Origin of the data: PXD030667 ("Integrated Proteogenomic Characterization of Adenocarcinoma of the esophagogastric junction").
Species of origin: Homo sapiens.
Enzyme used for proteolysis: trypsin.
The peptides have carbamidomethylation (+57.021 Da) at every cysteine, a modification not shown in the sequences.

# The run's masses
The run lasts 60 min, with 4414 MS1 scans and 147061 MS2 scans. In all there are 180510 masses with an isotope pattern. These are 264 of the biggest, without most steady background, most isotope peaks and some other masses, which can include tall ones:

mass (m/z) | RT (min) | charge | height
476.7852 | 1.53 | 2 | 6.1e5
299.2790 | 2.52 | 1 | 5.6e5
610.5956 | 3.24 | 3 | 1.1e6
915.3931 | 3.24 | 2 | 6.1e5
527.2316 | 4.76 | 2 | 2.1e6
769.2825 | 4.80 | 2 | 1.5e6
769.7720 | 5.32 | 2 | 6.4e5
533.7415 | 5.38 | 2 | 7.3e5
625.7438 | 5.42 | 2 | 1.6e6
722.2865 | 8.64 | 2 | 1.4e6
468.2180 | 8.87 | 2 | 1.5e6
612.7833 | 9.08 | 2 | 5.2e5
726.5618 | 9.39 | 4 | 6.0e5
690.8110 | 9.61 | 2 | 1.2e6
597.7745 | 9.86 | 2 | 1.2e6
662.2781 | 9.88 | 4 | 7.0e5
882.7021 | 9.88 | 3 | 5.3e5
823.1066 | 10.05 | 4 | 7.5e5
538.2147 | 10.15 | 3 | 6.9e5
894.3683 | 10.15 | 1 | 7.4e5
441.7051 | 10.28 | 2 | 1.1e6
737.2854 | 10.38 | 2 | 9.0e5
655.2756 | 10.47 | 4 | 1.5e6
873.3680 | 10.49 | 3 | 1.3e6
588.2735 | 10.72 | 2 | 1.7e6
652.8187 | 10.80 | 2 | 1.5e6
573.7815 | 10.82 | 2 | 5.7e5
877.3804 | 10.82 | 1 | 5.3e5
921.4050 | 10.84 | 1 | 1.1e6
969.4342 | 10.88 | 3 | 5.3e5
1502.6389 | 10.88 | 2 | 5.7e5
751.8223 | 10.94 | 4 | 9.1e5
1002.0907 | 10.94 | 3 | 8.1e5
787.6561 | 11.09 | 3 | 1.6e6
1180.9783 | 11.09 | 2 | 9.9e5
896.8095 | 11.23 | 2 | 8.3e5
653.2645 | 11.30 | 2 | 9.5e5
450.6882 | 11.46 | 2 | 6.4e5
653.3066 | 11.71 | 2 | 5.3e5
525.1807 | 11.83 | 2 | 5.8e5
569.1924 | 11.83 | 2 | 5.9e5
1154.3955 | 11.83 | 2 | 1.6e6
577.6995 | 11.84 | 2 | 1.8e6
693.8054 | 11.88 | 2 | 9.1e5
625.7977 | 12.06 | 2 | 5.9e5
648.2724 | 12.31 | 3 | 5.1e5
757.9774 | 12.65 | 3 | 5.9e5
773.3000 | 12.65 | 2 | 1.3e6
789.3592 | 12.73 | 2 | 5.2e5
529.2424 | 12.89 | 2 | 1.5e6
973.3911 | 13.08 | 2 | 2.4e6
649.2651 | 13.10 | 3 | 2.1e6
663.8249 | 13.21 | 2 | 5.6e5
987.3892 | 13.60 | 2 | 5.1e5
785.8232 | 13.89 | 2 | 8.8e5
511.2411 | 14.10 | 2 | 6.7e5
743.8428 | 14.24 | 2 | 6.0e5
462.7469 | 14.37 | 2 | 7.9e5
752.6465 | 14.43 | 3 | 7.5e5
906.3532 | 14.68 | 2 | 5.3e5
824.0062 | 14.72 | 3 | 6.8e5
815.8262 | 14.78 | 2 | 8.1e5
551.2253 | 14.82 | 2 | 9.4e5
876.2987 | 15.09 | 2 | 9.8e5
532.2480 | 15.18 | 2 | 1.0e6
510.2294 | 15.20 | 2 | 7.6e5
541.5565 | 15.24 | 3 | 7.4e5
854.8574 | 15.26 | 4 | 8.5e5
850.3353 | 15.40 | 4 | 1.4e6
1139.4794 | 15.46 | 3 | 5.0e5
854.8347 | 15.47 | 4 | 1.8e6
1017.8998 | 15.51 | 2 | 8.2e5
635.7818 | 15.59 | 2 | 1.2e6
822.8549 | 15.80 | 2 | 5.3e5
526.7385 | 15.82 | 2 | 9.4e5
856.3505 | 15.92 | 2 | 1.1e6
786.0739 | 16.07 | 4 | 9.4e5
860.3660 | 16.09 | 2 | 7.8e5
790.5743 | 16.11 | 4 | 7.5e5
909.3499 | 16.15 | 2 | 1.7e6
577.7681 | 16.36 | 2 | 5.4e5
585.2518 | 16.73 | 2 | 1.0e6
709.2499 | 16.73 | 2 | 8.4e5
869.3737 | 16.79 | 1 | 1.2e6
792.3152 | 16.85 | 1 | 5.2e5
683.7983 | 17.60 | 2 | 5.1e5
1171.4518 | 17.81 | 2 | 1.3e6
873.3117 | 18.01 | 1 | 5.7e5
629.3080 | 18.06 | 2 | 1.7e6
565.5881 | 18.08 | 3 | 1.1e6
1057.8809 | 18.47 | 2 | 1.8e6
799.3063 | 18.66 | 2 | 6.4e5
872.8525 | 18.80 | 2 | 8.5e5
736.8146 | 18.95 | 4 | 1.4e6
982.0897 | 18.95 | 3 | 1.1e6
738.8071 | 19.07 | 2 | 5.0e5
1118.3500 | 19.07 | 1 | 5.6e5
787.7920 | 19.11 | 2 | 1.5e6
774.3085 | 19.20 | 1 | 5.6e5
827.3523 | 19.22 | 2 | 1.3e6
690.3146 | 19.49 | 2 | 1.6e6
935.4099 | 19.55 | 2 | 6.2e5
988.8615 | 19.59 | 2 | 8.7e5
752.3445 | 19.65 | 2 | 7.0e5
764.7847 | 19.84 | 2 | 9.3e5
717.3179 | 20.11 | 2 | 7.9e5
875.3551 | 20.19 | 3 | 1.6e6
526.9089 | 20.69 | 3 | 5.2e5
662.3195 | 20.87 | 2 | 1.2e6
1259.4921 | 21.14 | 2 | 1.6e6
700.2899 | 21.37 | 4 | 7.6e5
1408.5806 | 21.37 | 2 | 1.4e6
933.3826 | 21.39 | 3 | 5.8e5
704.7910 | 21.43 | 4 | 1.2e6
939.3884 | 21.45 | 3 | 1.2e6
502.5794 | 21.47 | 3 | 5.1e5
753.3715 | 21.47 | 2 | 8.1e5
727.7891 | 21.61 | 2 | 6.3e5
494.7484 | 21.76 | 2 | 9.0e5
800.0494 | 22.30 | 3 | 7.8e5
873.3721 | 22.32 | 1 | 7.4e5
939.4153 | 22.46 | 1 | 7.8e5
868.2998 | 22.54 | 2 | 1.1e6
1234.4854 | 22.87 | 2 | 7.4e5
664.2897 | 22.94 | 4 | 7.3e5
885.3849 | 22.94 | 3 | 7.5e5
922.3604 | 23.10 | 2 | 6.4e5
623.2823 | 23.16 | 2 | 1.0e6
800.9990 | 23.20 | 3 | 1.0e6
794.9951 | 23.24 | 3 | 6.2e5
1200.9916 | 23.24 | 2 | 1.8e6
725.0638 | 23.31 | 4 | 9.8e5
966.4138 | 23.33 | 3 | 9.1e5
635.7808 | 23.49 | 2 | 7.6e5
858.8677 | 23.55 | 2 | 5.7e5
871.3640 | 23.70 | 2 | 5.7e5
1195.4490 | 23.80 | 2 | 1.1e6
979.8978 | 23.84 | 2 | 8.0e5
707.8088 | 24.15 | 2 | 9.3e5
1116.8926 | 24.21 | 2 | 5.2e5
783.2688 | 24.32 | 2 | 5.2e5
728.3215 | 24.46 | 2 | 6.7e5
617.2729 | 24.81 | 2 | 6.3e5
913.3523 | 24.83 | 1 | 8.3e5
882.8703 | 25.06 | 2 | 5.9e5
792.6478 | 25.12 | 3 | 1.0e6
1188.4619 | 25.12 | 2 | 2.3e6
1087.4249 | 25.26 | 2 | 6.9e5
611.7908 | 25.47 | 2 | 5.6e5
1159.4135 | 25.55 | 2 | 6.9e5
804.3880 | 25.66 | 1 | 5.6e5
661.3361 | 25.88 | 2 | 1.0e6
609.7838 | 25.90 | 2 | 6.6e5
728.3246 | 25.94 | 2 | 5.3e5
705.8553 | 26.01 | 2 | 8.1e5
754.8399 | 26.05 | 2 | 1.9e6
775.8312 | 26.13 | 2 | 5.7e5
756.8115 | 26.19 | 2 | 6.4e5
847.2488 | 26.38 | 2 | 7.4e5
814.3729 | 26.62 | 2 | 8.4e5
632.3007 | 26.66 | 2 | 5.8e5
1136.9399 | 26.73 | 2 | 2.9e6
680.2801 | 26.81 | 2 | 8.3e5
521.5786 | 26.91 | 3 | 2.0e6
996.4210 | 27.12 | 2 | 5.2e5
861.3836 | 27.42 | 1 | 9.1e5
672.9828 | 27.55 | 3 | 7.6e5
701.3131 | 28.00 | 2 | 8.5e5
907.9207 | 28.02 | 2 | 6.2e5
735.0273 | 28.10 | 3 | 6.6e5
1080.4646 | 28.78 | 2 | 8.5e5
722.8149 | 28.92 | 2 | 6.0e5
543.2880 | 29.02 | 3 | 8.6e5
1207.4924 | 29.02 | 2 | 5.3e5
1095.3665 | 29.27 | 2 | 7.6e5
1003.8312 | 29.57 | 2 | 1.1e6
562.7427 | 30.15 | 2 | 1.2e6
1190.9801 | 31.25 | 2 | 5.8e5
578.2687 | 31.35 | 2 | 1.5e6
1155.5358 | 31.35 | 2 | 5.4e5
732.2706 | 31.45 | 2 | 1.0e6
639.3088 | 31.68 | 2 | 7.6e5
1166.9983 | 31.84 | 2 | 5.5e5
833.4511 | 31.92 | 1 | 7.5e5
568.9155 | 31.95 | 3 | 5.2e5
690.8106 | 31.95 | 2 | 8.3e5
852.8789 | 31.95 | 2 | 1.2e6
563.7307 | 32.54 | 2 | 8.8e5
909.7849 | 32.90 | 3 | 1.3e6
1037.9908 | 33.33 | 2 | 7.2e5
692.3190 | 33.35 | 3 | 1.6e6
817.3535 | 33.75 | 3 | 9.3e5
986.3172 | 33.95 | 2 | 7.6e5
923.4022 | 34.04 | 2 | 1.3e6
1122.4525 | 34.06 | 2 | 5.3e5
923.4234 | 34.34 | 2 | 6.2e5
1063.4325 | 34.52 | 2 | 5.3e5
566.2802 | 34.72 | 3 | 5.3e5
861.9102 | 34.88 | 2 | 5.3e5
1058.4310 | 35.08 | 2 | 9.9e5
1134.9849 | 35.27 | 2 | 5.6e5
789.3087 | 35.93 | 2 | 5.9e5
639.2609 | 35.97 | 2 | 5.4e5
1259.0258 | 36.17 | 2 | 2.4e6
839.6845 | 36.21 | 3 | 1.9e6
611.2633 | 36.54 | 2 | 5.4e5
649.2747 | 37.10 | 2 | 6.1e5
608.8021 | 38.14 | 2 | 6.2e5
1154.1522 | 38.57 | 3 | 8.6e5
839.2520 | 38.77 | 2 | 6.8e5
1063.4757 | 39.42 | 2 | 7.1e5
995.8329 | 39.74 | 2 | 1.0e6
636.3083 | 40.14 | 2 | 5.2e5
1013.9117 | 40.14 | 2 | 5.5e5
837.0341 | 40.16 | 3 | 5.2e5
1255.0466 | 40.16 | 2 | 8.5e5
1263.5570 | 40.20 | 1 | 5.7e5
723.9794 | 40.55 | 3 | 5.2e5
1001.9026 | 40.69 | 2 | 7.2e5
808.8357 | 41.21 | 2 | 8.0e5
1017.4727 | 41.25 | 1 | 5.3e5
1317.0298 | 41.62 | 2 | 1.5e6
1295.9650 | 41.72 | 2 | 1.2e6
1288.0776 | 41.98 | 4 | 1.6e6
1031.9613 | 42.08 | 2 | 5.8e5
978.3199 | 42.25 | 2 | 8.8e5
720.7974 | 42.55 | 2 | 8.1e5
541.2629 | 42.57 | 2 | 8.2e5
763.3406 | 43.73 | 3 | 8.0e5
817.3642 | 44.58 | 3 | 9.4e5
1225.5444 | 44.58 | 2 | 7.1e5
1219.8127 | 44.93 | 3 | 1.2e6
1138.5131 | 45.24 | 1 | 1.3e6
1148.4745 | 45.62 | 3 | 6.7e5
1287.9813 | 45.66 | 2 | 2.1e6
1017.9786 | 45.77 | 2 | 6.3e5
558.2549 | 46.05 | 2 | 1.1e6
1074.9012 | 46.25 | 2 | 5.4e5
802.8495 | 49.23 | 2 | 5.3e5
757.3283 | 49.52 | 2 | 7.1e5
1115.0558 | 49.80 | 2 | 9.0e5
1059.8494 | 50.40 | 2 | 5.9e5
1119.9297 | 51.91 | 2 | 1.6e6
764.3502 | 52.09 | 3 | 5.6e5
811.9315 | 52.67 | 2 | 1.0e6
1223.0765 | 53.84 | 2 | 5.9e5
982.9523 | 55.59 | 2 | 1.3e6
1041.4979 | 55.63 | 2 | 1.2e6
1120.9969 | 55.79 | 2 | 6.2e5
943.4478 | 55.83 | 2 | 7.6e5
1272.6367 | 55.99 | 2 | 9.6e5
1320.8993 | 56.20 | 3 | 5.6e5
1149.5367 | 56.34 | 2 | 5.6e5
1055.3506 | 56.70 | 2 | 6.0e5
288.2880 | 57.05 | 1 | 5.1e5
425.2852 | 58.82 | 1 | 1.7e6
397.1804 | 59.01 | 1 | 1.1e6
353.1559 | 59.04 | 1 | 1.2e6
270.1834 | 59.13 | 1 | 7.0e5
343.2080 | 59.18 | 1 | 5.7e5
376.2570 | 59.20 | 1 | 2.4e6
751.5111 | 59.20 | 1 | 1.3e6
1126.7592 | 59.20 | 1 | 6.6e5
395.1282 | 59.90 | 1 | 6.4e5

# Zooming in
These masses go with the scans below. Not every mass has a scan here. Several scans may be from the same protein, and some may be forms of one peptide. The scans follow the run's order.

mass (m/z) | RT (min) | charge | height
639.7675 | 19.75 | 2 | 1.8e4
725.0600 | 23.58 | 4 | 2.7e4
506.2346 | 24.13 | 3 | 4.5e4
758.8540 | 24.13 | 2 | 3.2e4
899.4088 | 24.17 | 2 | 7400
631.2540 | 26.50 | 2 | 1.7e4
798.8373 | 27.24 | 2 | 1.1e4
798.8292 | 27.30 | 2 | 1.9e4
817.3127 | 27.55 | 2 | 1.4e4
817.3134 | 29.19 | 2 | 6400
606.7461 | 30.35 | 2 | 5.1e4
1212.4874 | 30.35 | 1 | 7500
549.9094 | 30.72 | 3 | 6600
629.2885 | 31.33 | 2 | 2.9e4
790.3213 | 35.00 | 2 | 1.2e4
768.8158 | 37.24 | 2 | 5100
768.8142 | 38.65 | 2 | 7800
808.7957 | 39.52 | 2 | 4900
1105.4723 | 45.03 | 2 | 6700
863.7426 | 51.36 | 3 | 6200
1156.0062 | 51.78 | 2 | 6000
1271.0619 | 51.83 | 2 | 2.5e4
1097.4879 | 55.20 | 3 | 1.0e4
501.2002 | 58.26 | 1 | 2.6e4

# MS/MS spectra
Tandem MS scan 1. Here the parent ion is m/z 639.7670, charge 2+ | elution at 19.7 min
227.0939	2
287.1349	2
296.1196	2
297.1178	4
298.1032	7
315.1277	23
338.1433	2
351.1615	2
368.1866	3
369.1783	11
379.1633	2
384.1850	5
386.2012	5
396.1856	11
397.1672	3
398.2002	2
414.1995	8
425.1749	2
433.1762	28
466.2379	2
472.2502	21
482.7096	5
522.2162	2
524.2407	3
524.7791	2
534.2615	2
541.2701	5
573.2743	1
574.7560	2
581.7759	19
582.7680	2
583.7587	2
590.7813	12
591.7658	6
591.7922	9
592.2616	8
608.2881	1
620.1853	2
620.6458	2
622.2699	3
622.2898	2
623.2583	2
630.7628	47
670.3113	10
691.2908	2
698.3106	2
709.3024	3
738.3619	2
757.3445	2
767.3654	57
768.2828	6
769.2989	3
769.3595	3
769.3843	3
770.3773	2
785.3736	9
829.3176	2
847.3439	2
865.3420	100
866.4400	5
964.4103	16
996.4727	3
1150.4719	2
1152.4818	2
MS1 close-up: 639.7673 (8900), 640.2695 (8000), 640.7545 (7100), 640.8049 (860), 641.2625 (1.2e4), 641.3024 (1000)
Top hit: QGEVPES(ph)PEAR [99%]
Assigned peaks:
a3: 287.1349
b3-H2O: 297.1178
b3-NH3: 298.1032
b3: 315.1277
y7-H3PO4(2+): 384.1850
a4: 386.2012
b4-H2O: 396.1856
b4-NH3: 397.1672
b4: 414.1995
y7(2+): 433.1762
y4: 472.2502
y8(2+): 482.7096
y5-H3PO4: 541.2701
precursor-H3PO4(2+): 590.7813
b6-NH3: 623.2583
precursor-H2O(2+): 630.7628
y6-H3PO4: 670.3113
y7-H3PO4: 767.3654
y6: 768.2828
y7: 865.3420
y8-H3PO4: 866.4400
y8: 964.4103
y10: 1150.4719

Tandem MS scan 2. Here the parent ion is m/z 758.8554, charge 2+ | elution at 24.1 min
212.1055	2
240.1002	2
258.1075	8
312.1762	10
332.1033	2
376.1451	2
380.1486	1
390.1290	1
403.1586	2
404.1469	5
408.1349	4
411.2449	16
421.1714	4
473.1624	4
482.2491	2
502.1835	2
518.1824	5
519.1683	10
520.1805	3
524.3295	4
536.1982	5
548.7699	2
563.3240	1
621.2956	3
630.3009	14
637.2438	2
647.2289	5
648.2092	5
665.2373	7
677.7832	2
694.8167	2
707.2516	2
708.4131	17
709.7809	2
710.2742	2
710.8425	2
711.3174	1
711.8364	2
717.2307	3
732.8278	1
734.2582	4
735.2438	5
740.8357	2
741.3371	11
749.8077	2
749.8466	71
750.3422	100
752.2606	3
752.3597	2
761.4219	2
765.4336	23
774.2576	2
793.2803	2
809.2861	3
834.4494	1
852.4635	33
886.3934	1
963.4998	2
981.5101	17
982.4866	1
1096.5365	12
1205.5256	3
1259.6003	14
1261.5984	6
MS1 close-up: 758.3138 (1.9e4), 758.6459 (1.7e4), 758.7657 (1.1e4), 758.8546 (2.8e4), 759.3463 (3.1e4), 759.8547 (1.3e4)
Top hit: QEYDESGPSIVHR [99%]
Assigned peaks:
b2-H2O: 240.1002
b2: 258.1075
y2: 312.1762
b3-H2O: 403.1586
b3-NH3: 404.1469
y3: 411.2449
b3: 421.1714
y9-H2O(2+): 482.2491
b4-H2O: 518.1824
b4-NH3: 519.1683
y4: 524.3295
b4: 536.1982
y10(2+): 548.7699
y11-H2O(2+): 621.2956
y11(2+): 630.3009
a5: 637.2438
b5-H2O: 647.2289
b5-NH3: 648.2092
b5: 665.2373
y12(2+): 694.8167
y6: 708.4131
b6-H2O: 734.2582
b6-NH3: 735.2438
precursor-H2O(2+): 749.8466
precursor-NH3(2+): 750.3422
b6: 752.2606
y7: 765.4336
b7: 809.2861
y8-H2O: 834.4494
y8: 852.4635
y9-H2O: 963.4998
y9: 981.5101
y10: 1096.5365
b11: 1205.5256
y11: 1259.6003

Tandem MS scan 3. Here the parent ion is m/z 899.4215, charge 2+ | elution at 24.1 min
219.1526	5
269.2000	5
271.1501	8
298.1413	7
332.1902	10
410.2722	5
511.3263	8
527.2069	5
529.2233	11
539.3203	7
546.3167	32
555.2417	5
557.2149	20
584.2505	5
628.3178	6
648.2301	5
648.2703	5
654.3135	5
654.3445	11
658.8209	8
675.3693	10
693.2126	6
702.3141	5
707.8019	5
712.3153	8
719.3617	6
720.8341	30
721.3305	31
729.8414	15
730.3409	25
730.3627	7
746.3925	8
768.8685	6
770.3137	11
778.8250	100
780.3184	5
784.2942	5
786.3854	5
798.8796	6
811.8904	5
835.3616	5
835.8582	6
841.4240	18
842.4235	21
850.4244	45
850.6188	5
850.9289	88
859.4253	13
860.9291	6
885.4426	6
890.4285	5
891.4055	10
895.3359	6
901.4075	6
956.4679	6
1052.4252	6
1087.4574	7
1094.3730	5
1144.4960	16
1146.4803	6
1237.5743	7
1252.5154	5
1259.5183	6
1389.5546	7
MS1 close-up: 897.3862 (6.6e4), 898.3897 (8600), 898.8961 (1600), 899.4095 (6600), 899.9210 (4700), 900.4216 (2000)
Top hit: KLPAENGS(ph)SSAETLNAK at M+1 [80%]
Assigned peaks:
y3: 332.1902
b4: 410.2722
b5: 539.3203
y5: 546.3167
y6: 675.3693
y7: 746.3925
precursor-NH3(2+): 890.4285
y10: 1087.4574
y11: 1144.4960

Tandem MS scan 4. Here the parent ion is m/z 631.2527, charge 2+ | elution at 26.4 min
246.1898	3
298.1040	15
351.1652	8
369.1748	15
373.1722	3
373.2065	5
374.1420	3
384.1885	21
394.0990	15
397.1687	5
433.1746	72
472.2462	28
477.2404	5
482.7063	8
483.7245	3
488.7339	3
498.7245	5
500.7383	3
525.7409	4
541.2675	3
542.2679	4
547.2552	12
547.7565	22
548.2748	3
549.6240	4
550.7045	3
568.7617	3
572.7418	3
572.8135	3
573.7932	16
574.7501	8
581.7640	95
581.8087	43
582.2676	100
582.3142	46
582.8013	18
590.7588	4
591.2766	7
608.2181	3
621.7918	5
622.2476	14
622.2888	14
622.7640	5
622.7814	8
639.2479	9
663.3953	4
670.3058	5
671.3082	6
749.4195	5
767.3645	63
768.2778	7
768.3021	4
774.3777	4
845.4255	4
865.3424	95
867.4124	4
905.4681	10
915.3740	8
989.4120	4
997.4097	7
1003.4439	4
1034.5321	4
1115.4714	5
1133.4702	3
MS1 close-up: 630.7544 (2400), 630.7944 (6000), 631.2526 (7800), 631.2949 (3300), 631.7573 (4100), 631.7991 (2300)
Relative to scan 1, this peptide measures about 17.03 Da lighter. Recurring here: that scan's y4, y7, y7(2+) and y8(2+). Shifted by that mass: that scan's b3 to 298.1040, b4 to 397.1687.
Top hit: (pyro)-QGEVPES(ph)PEAR [99%]
Assigned peaks:
b3: 298.1040
a4: 369.1748
y7-H3PO4(2+): 384.1885
int(PES(ph)): 394.0990
b4: 397.1687
y7(2+): 433.1746
y4: 472.2462
y8(2+): 482.7063
y5-H3PO4: 541.2675
precursor-H3PO4(2+): 582.2676
precursor-H2O(2+): 622.2476
y5: 639.2479
y6-H3PO4: 670.3058
y7-H3PO4: 767.3645
y6: 768.3021
y7: 865.3424
b10-H3PO4: 989.4120
y10-NH3: 1133.4702

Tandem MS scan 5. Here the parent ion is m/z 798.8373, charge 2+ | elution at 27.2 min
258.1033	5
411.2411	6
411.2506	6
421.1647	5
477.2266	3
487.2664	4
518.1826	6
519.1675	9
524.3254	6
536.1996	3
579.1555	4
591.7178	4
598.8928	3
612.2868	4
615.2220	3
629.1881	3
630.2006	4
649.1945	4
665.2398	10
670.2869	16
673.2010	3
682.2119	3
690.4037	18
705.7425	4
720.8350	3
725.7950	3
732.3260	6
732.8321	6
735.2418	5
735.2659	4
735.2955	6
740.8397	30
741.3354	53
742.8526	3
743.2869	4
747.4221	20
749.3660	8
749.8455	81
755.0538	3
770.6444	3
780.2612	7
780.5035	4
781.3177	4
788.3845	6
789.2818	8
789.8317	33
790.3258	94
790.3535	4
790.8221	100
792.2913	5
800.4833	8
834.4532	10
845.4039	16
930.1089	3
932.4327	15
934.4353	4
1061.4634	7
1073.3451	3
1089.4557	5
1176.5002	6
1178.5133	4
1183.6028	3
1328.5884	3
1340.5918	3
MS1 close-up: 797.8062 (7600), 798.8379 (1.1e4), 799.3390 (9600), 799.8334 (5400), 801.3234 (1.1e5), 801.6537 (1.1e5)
Relative to scan 2, the neutral mass is about 79.96 Da heavier. Shared peaks include that scan's b2, b3, b4, b5, y3 and y4. Moved by the same mass: that scan's y6 to 788.3845, y7 to 845.4039, y8 to 932.4327, y9 to 1061.4634, y10 to 1176.5002.
Top hit: QEYDESGPS(ph)IVHR [99%]
Assigned peaks:
b2: 258.1033
y3: 411.2506
b3: 421.1647
b4-H2O: 518.1826
b4-NH3: 519.1675
y4: 524.3254
b4: 536.1996
b5: 665.2398
y11(2+): 670.2869
y6-H3PO4: 690.4037
y12-H2O(2+): 725.7950
b6-NH3: 735.2418
y7-H3PO4: 747.4221
precursor-H3PO4(2+): 749.8455
y6: 788.3845
precursor-H2O(2+): 789.8317
precursor-NH3(2+): 790.3258
precursor-NH3(2+) 13C: 790.8221
y8-H3PO4: 834.4532
y7: 845.4039
y8: 932.4327
y9: 1061.4634
b9: 1073.3451
y10: 1176.5002

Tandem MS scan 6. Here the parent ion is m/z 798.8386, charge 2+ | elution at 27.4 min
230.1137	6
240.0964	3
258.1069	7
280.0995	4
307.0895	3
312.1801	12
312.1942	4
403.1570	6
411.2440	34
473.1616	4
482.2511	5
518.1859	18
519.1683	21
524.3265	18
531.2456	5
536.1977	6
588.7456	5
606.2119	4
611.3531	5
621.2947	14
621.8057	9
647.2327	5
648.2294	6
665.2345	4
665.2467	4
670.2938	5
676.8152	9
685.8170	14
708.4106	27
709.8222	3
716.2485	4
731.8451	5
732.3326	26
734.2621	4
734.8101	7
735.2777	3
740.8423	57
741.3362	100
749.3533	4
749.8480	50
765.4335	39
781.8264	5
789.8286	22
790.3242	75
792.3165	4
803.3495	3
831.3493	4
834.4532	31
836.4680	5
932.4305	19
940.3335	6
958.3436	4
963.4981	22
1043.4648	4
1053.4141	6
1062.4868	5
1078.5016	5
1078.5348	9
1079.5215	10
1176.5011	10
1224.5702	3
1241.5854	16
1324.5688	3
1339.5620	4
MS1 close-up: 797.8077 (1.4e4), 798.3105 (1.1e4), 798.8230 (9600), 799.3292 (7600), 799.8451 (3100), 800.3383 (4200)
The same precursor as scan 5 and at about the same time. A modification may sit on another residue here, which would move the fragments between the two sites. Recurring here: that scan's b2, b4, b5, y3, y4, y8, y10 and y11(2+).
Top hit: QEYDES(ph)GPSIVHR [99%]
Assigned peaks:
a2: 230.1137
b2-H2O: 240.0964
b2: 258.1069
y2: 312.1801
b3-H2O: 403.1570
y3: 411.2440
y9-H3PO4(2+): 482.2511
b4-H2O: 518.1859
b4-NH3: 519.1683
y4: 524.3265
y9(2+): 531.2456
b4: 536.1977
y10(2+): 588.7456
y5: 611.3531
y11-H3PO4(2+): 621.2947
b5-H2O: 647.2327
b5: 665.2467
y11(2+): 670.2938
y12-H3PO4(2+): 685.8170
y6: 708.4106
b6-H3PO4: 734.2621
y12(2+): 734.8101
precursor-H3PO4(2+): 749.8480
y7: 765.4335
precursor-H2O(2+): 789.8286
precursor-NH3(2+): 790.3242
y8-H3PO4: 834.4532
y8: 932.4305
y9-H3PO4: 963.4981
y9-H2O: 1043.4648
y10-H3PO4: 1078.5348
y10: 1176.5011
y11-H3PO4: 1241.5854
b12-H3PO4: 1324.5688
y11: 1339.5620

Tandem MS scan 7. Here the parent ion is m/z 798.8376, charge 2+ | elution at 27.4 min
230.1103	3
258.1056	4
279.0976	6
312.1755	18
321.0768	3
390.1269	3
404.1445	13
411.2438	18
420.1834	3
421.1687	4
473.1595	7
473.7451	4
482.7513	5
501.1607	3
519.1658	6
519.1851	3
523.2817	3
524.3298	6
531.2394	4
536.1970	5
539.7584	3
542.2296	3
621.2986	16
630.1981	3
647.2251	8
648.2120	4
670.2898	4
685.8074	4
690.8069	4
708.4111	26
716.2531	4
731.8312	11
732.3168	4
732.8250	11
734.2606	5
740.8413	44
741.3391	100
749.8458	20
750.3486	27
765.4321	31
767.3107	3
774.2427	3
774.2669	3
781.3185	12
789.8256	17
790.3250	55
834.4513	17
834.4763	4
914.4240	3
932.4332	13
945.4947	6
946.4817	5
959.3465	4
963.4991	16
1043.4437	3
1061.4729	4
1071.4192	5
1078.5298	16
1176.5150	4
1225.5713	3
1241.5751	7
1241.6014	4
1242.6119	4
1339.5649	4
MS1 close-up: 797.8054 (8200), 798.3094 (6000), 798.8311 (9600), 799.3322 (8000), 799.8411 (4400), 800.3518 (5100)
Same precursor as scan 5 and at about the same time. A modification may sit on another residue here, which would move the fragments between the two sites. Recurring here: scan 5's b3, b4, y3, y4, y8, y9, y10 and y11(2+).
Top hit: QEYDES(ph)GPSIVHR [99%]
Assigned peaks:
a2: 230.1103
b2: 258.1056
int(YD): 279.0976
y2: 312.1755
b3-NH3: 404.1445
y3: 411.2438
b3: 421.1687
b4-NH3: 519.1658
y4: 524.3298
y9(2+): 531.2394
b4: 536.1970
y10-H3PO4(2+): 539.7584
y11-H3PO4(2+): 621.2986
b5-H2O: 647.2251
b5-NH3: 648.2120
y11(2+): 670.2898
y12-H3PO4(2+): 685.8074
y6: 708.4111
b6-H3PO4: 734.2606
precursor-H3PO4(2+): 749.8458
precursor-H3PO4(2+) 13C: 750.3486
y7: 765.4321
precursor-H2O(2+): 789.8256
precursor-NH3(2+): 790.3250
y8-H3PO4: 834.4513
y8-H2O: 914.4240
y8: 932.4332
y9-H3PO4: 963.4991
y9: 1061.4729
y10-H3PO4: 1078.5298
y10: 1176.5150
y11-H3PO4: 1241.6014
y11-H3PO4 13C: 1242.6119
y11: 1339.5649

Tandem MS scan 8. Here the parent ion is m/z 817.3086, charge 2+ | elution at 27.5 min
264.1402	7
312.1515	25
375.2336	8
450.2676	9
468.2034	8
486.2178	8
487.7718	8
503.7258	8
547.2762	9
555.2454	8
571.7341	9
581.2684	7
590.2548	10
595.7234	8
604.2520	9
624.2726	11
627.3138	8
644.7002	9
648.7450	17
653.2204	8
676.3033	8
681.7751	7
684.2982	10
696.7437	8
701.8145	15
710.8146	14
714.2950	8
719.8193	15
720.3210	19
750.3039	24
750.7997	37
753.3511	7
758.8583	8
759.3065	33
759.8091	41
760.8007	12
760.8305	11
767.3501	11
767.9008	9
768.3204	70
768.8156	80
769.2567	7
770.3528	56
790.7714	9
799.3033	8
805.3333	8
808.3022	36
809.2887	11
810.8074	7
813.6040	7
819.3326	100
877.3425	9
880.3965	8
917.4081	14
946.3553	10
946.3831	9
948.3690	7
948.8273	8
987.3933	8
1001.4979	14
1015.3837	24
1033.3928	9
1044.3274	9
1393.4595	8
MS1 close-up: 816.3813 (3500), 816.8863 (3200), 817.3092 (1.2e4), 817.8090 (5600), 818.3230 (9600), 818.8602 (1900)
Top hit: QLSSSSS(ph)YS(ph)GDISR [65%]; or QLSSSSS(ph)Y(ph)SGDISR [20%]
Assigned peaks (best match):
b3-NH3: 312.1515
y3: 375.2336
b5-NH3: 486.2178
y5: 547.2762
y11-NH3(2+): 644.7002
y11(2+): 653.2204
y12(2+): 696.7437
y6: 714.2950
precursor-H3PO4(2+): 768.3204
precursor-H3PO4(2+) 13C: 768.8156
precursor-H2O(2+): 808.3022
y7: 877.3425
y8-H3PO4: 946.3553
y9-H3PO4: 1033.3928
y8: 1044.3274

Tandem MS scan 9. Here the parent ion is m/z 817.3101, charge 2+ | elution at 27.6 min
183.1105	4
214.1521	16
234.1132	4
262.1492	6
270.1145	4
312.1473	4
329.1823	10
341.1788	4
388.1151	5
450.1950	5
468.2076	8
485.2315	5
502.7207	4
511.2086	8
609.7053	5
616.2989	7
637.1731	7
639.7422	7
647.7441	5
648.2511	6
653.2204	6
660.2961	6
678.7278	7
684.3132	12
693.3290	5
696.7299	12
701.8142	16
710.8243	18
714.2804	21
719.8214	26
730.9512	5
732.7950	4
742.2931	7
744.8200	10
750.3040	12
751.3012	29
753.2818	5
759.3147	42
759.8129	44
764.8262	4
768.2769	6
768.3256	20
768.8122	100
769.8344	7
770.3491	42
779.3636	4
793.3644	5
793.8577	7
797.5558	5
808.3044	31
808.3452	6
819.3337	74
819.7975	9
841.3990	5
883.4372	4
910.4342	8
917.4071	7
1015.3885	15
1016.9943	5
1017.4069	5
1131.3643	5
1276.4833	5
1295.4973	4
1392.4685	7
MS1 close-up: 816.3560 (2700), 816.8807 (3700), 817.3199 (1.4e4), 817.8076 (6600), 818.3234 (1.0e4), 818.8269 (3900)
Top hit: QLSSSS(ph)SYS(ph)GDISR [45%]; or QLSSSSS(ph)YS(ph)GDISR [15%]; or QLSSSS(ph)SYSGDIS(ph)R [10%]; or QLSS(ph)SSSYS(ph)GDISR [10%]
Assigned peaks (best match):
a2: 214.1521
y2: 262.1492
b3: 329.1823
b5-H2O: 485.2315
y10(2+): 609.7053
y6-H3PO4: 616.2989
y12-H3PO4(2+): 647.7441
y12-H3PO4(2+) 13C: 648.2511
y11(2+): 653.2204
y12(2+): 696.7299
y6: 714.2804
y13(2+): 753.2818
precursor-H3PO4(2+): 768.3256
y7-H3PO4: 779.3636
precursor-H2O(2+): 808.3044
y9: 1131.3643
y12: 1392.4685

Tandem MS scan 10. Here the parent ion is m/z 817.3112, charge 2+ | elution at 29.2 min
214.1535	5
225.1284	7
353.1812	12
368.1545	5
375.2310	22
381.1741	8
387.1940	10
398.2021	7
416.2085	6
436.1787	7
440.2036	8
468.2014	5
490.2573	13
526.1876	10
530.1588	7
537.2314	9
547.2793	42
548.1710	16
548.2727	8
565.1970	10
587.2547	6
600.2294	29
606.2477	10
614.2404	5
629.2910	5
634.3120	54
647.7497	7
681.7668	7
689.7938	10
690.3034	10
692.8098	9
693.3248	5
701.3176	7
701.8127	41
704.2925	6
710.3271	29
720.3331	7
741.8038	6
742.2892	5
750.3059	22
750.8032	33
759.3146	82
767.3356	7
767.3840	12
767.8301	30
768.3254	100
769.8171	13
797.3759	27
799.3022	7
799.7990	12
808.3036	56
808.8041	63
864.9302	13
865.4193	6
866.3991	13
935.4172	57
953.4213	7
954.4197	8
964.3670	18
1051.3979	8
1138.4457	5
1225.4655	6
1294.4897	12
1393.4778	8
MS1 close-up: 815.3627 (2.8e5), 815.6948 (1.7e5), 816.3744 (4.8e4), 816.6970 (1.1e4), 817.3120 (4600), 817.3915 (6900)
Top hit: QLS(ph)SSSS(ph)YSGDISR [85%]; or QLSS(ph)SSS(ph)YSGDISR [10%]
Assigned peaks (best match):
a2: 214.1535
y3: 375.2310
b4-H3PO4: 398.2021
y4: 490.2573
y5: 547.2793
b5-H2O: 565.1970
y6: 634.3120
y12-H3PO4(2+): 647.7497
y13-H3PO4(2+): 704.2925
precursor-H3PO4(2+): 768.3254
y7: 797.3759
precursor-H2O(2+): 808.3036
precursor-NH3(2+): 808.8041
y8-H3PO4: 866.3991
y9-H3PO4: 953.4213
y9-H3PO4 13C: 954.4197
y8: 964.3670
y9: 1051.3979
y10: 1138.4457
y11: 1225.4655
y12-H3PO4: 1294.4897

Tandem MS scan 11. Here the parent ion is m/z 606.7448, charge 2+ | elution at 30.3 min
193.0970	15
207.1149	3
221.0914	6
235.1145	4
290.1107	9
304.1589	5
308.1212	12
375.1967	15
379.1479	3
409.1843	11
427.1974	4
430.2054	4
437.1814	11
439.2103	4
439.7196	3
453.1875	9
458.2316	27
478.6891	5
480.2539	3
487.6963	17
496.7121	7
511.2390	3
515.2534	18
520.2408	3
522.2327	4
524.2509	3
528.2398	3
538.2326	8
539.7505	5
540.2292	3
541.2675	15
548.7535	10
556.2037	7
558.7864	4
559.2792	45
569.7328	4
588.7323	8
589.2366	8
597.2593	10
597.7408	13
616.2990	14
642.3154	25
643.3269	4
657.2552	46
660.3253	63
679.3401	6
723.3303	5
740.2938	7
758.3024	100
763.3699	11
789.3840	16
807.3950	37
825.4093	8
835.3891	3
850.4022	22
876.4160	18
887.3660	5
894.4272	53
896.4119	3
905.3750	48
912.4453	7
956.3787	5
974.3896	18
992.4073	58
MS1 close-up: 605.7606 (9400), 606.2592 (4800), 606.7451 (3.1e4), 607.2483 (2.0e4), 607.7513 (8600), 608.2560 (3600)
Top hit: GYSFTTT(ph)AER [99%]
Assigned peaks:
a2: 193.0970
b2: 221.0914
b3-H2O: 290.1107
y2: 304.1589
b3: 308.1212
y3: 375.1967
b4-H2O: 437.1814
y7(2+): 453.1875
y4-H3PO4: 458.2316
y8-H2O(2+): 487.6963
y8(2+): 496.7121
b5-H2O: 538.2326
y4: 556.2037
y5-H3PO4: 559.2792
precursor-H2O(2+): 597.7408
y5: 657.2552
y6-H3PO4: 660.3253
y6-H2O: 740.2938
y6: 758.3024
y7-H3PO4: 807.3950
y7-H2O: 887.3660
y8-H3PO4: 894.4272
y7: 905.3750
y8-H2O: 974.3896
y8: 992.4073

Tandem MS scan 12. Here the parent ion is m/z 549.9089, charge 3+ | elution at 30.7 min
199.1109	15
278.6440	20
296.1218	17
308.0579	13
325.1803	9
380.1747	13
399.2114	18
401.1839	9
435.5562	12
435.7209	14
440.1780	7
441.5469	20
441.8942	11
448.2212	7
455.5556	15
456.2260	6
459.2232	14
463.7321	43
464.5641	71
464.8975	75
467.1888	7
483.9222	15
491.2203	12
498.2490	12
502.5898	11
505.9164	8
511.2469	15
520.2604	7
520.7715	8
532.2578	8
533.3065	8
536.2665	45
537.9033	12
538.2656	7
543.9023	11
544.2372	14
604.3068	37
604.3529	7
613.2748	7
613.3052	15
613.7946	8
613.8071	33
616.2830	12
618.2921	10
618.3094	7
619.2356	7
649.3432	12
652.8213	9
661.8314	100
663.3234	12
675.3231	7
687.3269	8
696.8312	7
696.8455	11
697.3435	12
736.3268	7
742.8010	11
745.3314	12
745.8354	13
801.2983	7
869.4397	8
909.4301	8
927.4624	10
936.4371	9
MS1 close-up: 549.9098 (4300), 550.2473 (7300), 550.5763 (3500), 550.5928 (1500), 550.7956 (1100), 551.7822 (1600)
Top hit: unassigned

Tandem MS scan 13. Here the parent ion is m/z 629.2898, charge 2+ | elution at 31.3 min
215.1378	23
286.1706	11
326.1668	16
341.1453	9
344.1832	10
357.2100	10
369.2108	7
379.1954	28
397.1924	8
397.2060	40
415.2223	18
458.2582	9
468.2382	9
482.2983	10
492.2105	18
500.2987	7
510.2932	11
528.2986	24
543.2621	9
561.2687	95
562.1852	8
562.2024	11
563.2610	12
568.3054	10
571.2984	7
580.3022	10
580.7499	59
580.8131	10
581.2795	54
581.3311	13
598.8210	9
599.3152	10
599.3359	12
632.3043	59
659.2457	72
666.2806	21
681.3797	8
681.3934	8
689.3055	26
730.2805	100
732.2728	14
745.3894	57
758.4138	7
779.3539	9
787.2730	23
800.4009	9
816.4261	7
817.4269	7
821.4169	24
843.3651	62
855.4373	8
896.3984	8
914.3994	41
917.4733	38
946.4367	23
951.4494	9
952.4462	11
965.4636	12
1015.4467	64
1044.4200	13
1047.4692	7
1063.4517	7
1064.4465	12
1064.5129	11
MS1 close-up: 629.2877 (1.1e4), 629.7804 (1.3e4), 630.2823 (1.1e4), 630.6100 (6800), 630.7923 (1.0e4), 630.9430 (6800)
Top hit: EITALAPS(ph)TM(ox)K [70%]; or EITALAPST(ph)M(ox)K [30%]
Assigned peaks (best match):
a2: 215.1378
b3-H2O: 326.1668
b3: 344.1832
int(TALA): 357.2100
b4-H2O: 397.2060
b4: 415.2223
b5-H2O: 510.2932
b5: 528.2986
y5-H3PO4: 561.2687
precursor-H3PO4(2+): 580.3022
b6-H2O: 581.3311
b6: 599.3359
y6-H3PO4: 632.3043
y5: 659.2457
y6-CH4SO: 666.2806
y6: 730.2805
y7-H3PO4: 745.3894
y8-H3PO4: 816.4261
y8-H3PO4 13C: 817.4269
y7: 843.3651
y8-H2O: 896.3984
y8: 914.3994
y9-H3PO4: 917.4733
b9-H2O: 946.4367
y9-CH4SO: 951.4494
y9-CH4SO 13C: 952.4462
y9: 1015.4467
b10-CH4SO: 1047.4692

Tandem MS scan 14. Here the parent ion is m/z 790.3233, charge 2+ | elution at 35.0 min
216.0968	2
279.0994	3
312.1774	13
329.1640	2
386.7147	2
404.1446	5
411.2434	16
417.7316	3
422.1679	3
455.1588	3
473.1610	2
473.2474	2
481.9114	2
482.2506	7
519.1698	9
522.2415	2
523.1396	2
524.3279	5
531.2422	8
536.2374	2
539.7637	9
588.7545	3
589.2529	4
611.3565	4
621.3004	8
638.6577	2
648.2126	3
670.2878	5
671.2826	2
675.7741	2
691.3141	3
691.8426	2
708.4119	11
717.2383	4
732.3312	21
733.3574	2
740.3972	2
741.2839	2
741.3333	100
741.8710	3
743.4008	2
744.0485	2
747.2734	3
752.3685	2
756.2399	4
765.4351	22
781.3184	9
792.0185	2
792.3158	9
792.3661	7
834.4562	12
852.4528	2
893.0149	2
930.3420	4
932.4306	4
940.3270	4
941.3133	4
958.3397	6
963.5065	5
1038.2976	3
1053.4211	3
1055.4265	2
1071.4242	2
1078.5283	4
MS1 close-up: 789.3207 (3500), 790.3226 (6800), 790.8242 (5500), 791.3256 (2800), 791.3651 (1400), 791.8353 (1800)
Against scan 5, the neutral mass is about 17.03 Da lighter. Recurring here: that scan's y3, y4, y8 and y11(2+). Moved by the same mass: scan 5's b3 to 404.1446, b4 to 519.1698, b5 to 648.2126.
Top hit: (pyro)-QEYDES(ph)GPSIVHR [99%]
Assigned peaks:
y2: 312.1774
b3: 404.1446
y3: 411.2434
y8-H3PO4(2+): 417.7316
y9-H3PO4(2+): 482.2506
b4: 519.1698
y4: 524.3279
y9(2+): 531.2422
y10-H3PO4(2+): 539.7637
y10(2+): 588.7545
y10(2+) 13C: 589.2529
y5: 611.3565
y11-H3PO4(2+): 621.3004
b5: 648.2126
y11(2+): 670.2878
y6: 708.4119
b6-H3PO4: 717.2383
precursor-H3PO4(2+): 741.3333
y7: 765.4351
precursor-H2O(2+): 781.3184
y8-H3PO4: 834.4562
y8: 932.4306
b9-H3PO4: 958.3397
y9-H3PO4: 963.5065
b9-H2O: 1038.2976
b10-H3PO4: 1071.4242
y10-H3PO4: 1078.5283

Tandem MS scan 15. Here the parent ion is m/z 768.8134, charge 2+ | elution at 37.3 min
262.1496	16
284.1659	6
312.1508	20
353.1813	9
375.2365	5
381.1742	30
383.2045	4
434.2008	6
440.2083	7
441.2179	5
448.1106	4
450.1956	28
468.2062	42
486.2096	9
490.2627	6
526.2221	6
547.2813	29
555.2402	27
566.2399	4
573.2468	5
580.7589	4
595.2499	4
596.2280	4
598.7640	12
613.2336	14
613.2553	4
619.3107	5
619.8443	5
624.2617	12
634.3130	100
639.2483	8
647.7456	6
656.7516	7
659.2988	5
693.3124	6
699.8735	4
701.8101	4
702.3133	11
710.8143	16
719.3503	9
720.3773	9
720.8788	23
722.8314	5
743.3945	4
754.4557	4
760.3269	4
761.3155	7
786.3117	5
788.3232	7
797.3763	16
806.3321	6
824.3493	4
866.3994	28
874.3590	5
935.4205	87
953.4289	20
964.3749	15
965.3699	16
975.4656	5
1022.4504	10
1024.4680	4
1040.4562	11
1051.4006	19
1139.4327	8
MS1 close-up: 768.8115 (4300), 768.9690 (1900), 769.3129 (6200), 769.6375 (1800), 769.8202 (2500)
Compared with scan 10, this peptide measures about 97.00 Da lighter. Recurring here: that scan's y3, y4, y5, y6, y7, y8 and y9.
Top hit: (pyro)-QLSSSSS(ph)YSGDISR [99%]
Assigned peaks:
y2: 262.1496
b3: 312.1508
y3: 375.2365
b4-H2O: 381.1742
b5-H2O: 468.2062
y4: 490.2627
y5: 547.2813
b6-H2O: 555.2402
b6: 573.2468
y11(2+): 613.2336
y6: 634.3130
y12-H2O(2+): 647.7456
y12(2+): 656.7516
y7: 797.3763
y8-H3PO4: 866.3994
y9-H3PO4: 953.4289
y8: 964.3749
y8 13C: 965.3699
y10-H3PO4: 1040.4562
y9: 1051.4006

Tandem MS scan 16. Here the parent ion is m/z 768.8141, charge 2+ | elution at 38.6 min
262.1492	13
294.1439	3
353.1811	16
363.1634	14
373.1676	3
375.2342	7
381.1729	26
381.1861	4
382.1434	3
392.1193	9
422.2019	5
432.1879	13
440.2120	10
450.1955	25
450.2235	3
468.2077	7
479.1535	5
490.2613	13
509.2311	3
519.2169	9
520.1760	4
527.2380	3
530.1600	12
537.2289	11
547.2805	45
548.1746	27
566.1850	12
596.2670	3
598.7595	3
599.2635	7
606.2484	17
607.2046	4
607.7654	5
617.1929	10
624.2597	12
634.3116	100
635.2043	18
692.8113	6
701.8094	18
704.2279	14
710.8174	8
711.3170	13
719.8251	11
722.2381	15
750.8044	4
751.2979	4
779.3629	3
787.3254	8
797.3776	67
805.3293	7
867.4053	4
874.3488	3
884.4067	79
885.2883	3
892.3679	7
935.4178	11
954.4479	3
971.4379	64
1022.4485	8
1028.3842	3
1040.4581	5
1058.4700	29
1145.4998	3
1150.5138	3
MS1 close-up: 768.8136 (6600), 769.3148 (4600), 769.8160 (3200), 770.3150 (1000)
The same precursor as scan 15. A modification may sit on another residue here, which would move the fragments between the two sites. Recurring here: that scan's y2, y3, y4, y5, y6 and y7.
Top hit: (pyro)-QLS(ph)SSSSYSGDISR [98%]
Assigned peaks:
y2: 262.1492
b3-H3PO4: 294.1439
int(SGDI): 373.1676
y3: 375.2342
b4-H3PO4: 381.1729
b3: 392.1193
b5-H3PO4: 468.2077
b4: 479.1535
y4: 490.2613
y5: 547.2805
b5-H2O: 548.1746
b5: 566.1850
y12-H3PO4(2+): 607.7654
y6: 634.3116
b6-H2O: 635.2043
precursor-H3PO4(2+): 719.8251
b7-H2O: 722.2381
y7-H2O: 779.3629
y7: 797.3776
b8-H3PO4: 805.3293
y8: 884.4067
b8-H2O: 885.2883
b9-H3PO4: 892.3679
y9: 971.4379
y10-H2O: 1040.4581
y10: 1058.4700
y11: 1145.4998

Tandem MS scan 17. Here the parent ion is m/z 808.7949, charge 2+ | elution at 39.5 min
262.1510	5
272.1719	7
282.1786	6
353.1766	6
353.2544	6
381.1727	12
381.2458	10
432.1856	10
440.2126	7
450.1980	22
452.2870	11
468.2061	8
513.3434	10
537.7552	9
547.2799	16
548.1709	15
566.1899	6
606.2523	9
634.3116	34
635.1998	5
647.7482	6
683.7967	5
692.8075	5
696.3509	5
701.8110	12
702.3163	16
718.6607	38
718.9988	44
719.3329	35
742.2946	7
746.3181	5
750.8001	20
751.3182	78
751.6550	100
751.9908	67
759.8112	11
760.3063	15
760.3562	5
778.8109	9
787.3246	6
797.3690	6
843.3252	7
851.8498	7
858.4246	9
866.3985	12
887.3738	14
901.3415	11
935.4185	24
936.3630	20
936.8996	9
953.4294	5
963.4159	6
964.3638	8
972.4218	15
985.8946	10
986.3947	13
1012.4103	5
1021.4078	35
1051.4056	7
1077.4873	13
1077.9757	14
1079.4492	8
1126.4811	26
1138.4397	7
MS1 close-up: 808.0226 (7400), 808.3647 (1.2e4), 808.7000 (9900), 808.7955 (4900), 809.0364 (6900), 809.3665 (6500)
Top hit: (pyro)-QLSS(ph)SSS(ph)YSGDISR [50%]; or (pyro)-QLS(ph)SSSS(ph)YSGDISR [45%]
Assigned peaks (best match):
y2: 262.1510
b4-H3PO4: 381.1727
b5-H3PO4: 468.2061
y5: 547.2799
b5-H2O: 548.1709
b5: 566.1899
y6: 634.3116
b6-H2O: 635.1998
y12-H3PO4(2+): 647.7482
precursor-H3PO4(2+): 759.8112
precursor-H3PO4(2+) 13C: 760.3063
y7: 797.3690
y8-H3PO4: 866.3985
y9-H3PO4: 953.4294
y8: 964.3638
y9: 1051.4056
y10: 1138.4397

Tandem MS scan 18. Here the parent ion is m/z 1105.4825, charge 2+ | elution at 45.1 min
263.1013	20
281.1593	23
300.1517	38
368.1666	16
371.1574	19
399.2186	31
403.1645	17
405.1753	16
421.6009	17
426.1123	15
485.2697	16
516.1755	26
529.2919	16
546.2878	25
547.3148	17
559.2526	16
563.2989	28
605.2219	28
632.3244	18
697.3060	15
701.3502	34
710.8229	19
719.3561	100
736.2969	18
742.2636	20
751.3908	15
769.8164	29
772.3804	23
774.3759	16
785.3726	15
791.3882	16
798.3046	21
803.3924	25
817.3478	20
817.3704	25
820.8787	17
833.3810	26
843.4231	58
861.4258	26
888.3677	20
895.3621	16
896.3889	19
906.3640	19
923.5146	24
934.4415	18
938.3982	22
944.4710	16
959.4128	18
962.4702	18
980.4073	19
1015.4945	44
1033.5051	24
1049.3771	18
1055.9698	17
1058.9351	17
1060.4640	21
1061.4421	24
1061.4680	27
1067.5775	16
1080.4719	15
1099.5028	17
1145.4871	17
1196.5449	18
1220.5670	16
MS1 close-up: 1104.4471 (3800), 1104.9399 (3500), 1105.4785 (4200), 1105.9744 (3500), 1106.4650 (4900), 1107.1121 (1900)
Top hit: VALDFEQEM(ox)ATAASS(ph)SSLEK [65%]; or VALDFEQEM(ox)ATAASSSS(ph)LEK [10%]; or VALDFEQEM(ox)ATAASSS(ph)SLEK [5%]
Assigned peaks (best match):
int(ALD): 300.1517
b4: 399.2186
int(FEQ): 405.1753
b5: 546.2878
y5: 563.2989
y6-H3PO4: 632.3244
y7-H3PO4: 719.3561
b7-H2O: 785.3726
b7: 803.3924
y7: 817.3478
y9-H3PO4: 861.4258
y8: 888.3677
y16(2+): 906.3640
y9: 959.4128
y10-H3PO4: 962.4702
y11-H3PO4: 1033.5051
y10: 1060.4640
b9-H2O: 1061.4680

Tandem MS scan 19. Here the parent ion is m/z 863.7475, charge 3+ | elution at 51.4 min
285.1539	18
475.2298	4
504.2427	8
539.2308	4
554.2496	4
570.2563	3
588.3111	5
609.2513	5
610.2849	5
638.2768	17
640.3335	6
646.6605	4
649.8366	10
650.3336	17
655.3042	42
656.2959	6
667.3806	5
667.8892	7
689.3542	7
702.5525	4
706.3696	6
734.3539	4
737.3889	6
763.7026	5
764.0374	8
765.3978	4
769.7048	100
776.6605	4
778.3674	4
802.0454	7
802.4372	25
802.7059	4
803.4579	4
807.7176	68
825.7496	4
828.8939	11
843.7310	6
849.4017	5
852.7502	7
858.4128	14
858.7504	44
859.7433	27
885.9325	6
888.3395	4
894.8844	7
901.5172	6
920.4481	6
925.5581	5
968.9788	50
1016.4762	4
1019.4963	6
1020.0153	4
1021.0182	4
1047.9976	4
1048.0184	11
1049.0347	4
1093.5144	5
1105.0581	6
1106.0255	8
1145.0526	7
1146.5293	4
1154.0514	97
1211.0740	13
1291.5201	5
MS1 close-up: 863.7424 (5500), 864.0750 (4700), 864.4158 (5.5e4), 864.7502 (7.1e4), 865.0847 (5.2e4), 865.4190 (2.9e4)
Top hit: S(ph)SSSLEKSYELPDGQVITIGNER [25%]; or SSSSLEKSY(ph)ELPDGQVITIGNER [10%]; or SSSS(ph)LEKSYELPDGQVITIGNER [10%]; or SSSSLEKS(ph)YELPDGQVITIGNER [5%]
Assigned peaks (best match):
y4: 475.2298
y5: 588.3111
y12(2+): 649.8366
y6: 689.3542
y13(2+): 706.3696
y7: 802.4372
y8: 901.5172
b11: 1291.5201

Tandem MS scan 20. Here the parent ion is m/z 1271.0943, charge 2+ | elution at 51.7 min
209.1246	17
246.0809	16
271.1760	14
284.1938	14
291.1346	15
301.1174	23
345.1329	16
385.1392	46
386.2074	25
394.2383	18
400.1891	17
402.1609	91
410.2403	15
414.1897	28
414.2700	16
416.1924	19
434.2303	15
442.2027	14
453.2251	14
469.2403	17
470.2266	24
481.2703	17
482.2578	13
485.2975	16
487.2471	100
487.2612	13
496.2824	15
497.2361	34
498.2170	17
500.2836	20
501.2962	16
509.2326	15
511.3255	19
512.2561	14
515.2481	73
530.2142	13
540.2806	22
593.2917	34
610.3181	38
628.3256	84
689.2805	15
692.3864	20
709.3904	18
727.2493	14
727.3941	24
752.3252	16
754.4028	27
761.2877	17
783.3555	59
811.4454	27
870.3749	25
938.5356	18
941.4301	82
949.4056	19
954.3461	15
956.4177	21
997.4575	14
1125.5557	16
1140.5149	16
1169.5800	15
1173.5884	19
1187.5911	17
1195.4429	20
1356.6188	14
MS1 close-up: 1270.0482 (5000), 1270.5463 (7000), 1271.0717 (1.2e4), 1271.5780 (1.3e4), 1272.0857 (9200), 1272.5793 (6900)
Top hit: TDQGILVTNQDACALASSVSS(ph)PVK [65%]; or TDQGILVTNQDACALASSVS(ph)SPVK [15%]; or TDQGILVTNQDACALASS(ph)VSSPVK [5%]
Assigned peaks (best match):
int(GIL): 284.1938
b4-NH3: 385.1392
b4: 402.1609
int(ACAL): 416.1924
a5: 487.2471
b5-H2O: 497.2361
b5-NH3: 498.2170
b5: 515.2481
b6-H2O: 610.3181
b6: 628.3256
b7-H2O: 709.3904
b7: 727.3941
y7: 783.3555
y9: 941.4301
y11: 1125.5557
y12-H3PO4: 1187.5911
y13: 1356.6188

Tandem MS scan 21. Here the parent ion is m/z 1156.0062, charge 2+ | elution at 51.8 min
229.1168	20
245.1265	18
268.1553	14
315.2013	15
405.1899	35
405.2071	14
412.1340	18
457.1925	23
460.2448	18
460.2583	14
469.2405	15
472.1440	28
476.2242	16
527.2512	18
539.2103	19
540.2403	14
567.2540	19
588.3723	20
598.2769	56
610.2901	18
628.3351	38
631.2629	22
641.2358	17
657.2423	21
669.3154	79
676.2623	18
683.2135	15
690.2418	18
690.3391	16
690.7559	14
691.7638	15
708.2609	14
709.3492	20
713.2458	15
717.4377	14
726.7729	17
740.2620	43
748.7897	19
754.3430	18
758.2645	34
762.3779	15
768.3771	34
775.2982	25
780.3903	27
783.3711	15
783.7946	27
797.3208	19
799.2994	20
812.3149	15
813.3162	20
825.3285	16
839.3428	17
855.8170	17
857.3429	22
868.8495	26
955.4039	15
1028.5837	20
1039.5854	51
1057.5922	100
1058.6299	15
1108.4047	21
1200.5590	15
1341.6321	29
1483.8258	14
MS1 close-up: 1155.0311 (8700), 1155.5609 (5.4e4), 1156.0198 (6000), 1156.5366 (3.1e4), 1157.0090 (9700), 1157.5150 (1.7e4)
Top hit: DLY(ph)ANTVLSGGTTM(ox)YPGIADR [90%]
Assigned peaks:
b2: 229.1168
b3: 472.1440
y6: 628.3351
b6-H2O: 740.2620
b6: 758.2645
y15-H2O(2+): 768.3771
b7-H2O: 839.3428
b7: 857.3429
y13: 1341.6321

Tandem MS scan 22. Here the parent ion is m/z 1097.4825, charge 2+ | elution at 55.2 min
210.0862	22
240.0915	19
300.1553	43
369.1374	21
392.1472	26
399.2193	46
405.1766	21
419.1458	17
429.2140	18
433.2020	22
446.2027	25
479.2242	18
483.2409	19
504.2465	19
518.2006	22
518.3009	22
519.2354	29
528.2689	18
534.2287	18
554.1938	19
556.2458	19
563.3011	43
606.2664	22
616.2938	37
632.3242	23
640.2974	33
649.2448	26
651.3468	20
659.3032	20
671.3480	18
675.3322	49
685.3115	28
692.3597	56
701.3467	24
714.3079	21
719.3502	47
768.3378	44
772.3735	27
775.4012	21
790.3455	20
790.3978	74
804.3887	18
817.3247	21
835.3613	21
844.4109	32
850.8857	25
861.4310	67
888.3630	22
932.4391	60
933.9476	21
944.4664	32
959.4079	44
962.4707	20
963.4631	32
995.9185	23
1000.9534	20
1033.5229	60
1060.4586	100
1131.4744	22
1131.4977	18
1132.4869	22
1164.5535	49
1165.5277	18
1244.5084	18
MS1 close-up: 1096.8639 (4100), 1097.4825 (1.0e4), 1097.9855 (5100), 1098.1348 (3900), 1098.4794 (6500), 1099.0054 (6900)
Top hit: VALDFEQEMATAASS(ph)SSLEK [65%]; or VALDFEQEMATAASSSS(ph)LEK [20%]; or VALDFEQEMATAASSS(ph)SLEK [10%]
Assigned peaks (best match):
int(ALD): 300.1553
b4: 399.2193
int(FEQ): 405.1766
y5: 563.3011
y6-H3PO4: 632.3242
b6: 675.3322
y7-H3PO4: 719.3502
y8-H3PO4: 790.3978
y7: 817.3247
y9-H3PO4: 861.4310
y8: 888.3630
b8: 932.4391
y9: 959.4079
y10-H3PO4: 962.4707
y11-H3PO4: 1033.5229
y10: 1060.4586
y11: 1131.4977
y12-H3PO4: 1164.5535
y12-H2O: 1244.5084

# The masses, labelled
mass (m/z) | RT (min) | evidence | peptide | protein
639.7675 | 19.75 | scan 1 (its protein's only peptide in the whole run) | QGEVPES(ph)PEAR | SP140L (rests on one peptide)
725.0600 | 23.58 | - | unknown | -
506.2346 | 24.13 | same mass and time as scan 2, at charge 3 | QEYDESGPSIVHR | ACTG1 (or a close relative)
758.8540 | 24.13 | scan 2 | QEYDESGPSIVHR | ACTG1 (or a close relative)
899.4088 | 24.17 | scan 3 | KLPAENGS(ph)SSAETLNAK at M+1 (uncertain) | MYLK, if the peptide is right
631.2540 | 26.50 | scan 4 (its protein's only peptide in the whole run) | (pyro)-QGEVPES(ph)PEAR | SP140L (rests on one peptide)
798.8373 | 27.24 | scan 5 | QEYDESGPS(ph)IVHR | ACTG1 (or a close relative)
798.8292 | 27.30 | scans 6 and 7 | QEYDES(ph)GPSIVHR | ACTG1 (or a close relative)
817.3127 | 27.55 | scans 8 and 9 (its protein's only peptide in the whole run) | QLSSSSS(ph)YS(ph)GDISR (site uncertain) | ABCC1 (rests on one peptide)
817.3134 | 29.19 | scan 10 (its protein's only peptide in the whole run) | QLS(ph)SSSS(ph)YSGDISR (site uncertain) | ABCC1 (rests on one peptide)
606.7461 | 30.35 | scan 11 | GYSFTTT(ph)AER | ACTG1 (or a close relative)
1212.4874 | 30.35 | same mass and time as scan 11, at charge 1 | GYSFTTT(ph)AER | ACTG1 (or a close relative)
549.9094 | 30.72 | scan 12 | unknown | -
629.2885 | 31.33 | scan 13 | EITALAPS(ph)TM(ox)K (site uncertain) | ACTG1 (or a close relative)
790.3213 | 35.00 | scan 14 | (pyro)-QEYDES(ph)GPSIVHR | ACTG1 (or a close relative)
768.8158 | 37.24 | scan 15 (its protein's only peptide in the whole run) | (pyro)-QLSSSSS(ph)YSGDISR | ABCC1 (rests on one peptide)
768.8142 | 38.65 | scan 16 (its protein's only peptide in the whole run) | (pyro)-QLS(ph)SSSSYSGDISR | ABCC1 (rests on one peptide)
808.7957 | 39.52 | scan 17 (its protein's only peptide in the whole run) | (pyro)-QLSS(ph)SSS(ph)YSGDISR (site uncertain) | ABCC1 (rests on one peptide)
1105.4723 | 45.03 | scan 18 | VALDFEQEM(ox)ATAASS(ph)SSLEK (site uncertain) | ACTG1 (or a close relative)
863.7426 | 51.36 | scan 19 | S(ph)SSSLEKSYELPDGQVITIGNER (only a guess) | ACTG1 (or a close relative), if the peptide is right
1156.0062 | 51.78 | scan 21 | DLY(ph)ANTVLSGGTTM(ox)YPGIADR | ACTG1 (or a close relative)
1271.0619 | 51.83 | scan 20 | TDQGILVTNQDACALASSVSS(ph)PVK (site uncertain) | MGA
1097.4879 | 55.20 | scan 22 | VALDFEQEMATAASS(ph)SSLEK (site uncertain) | ACTG1 (or a close relative)
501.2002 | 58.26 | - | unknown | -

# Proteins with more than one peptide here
- Scans 2, 5, 6, 7, 11, 13, 14, 18, 21 and 22: 5 peptides of Actin, cytoplasmic 2 (ACTG1, P63261). These scans cover residues 197-206, 219-238, 292-312, 316-326 and 360-372 of its 375 residues. Each could also come from a close relative. Scan 19 may belong here too.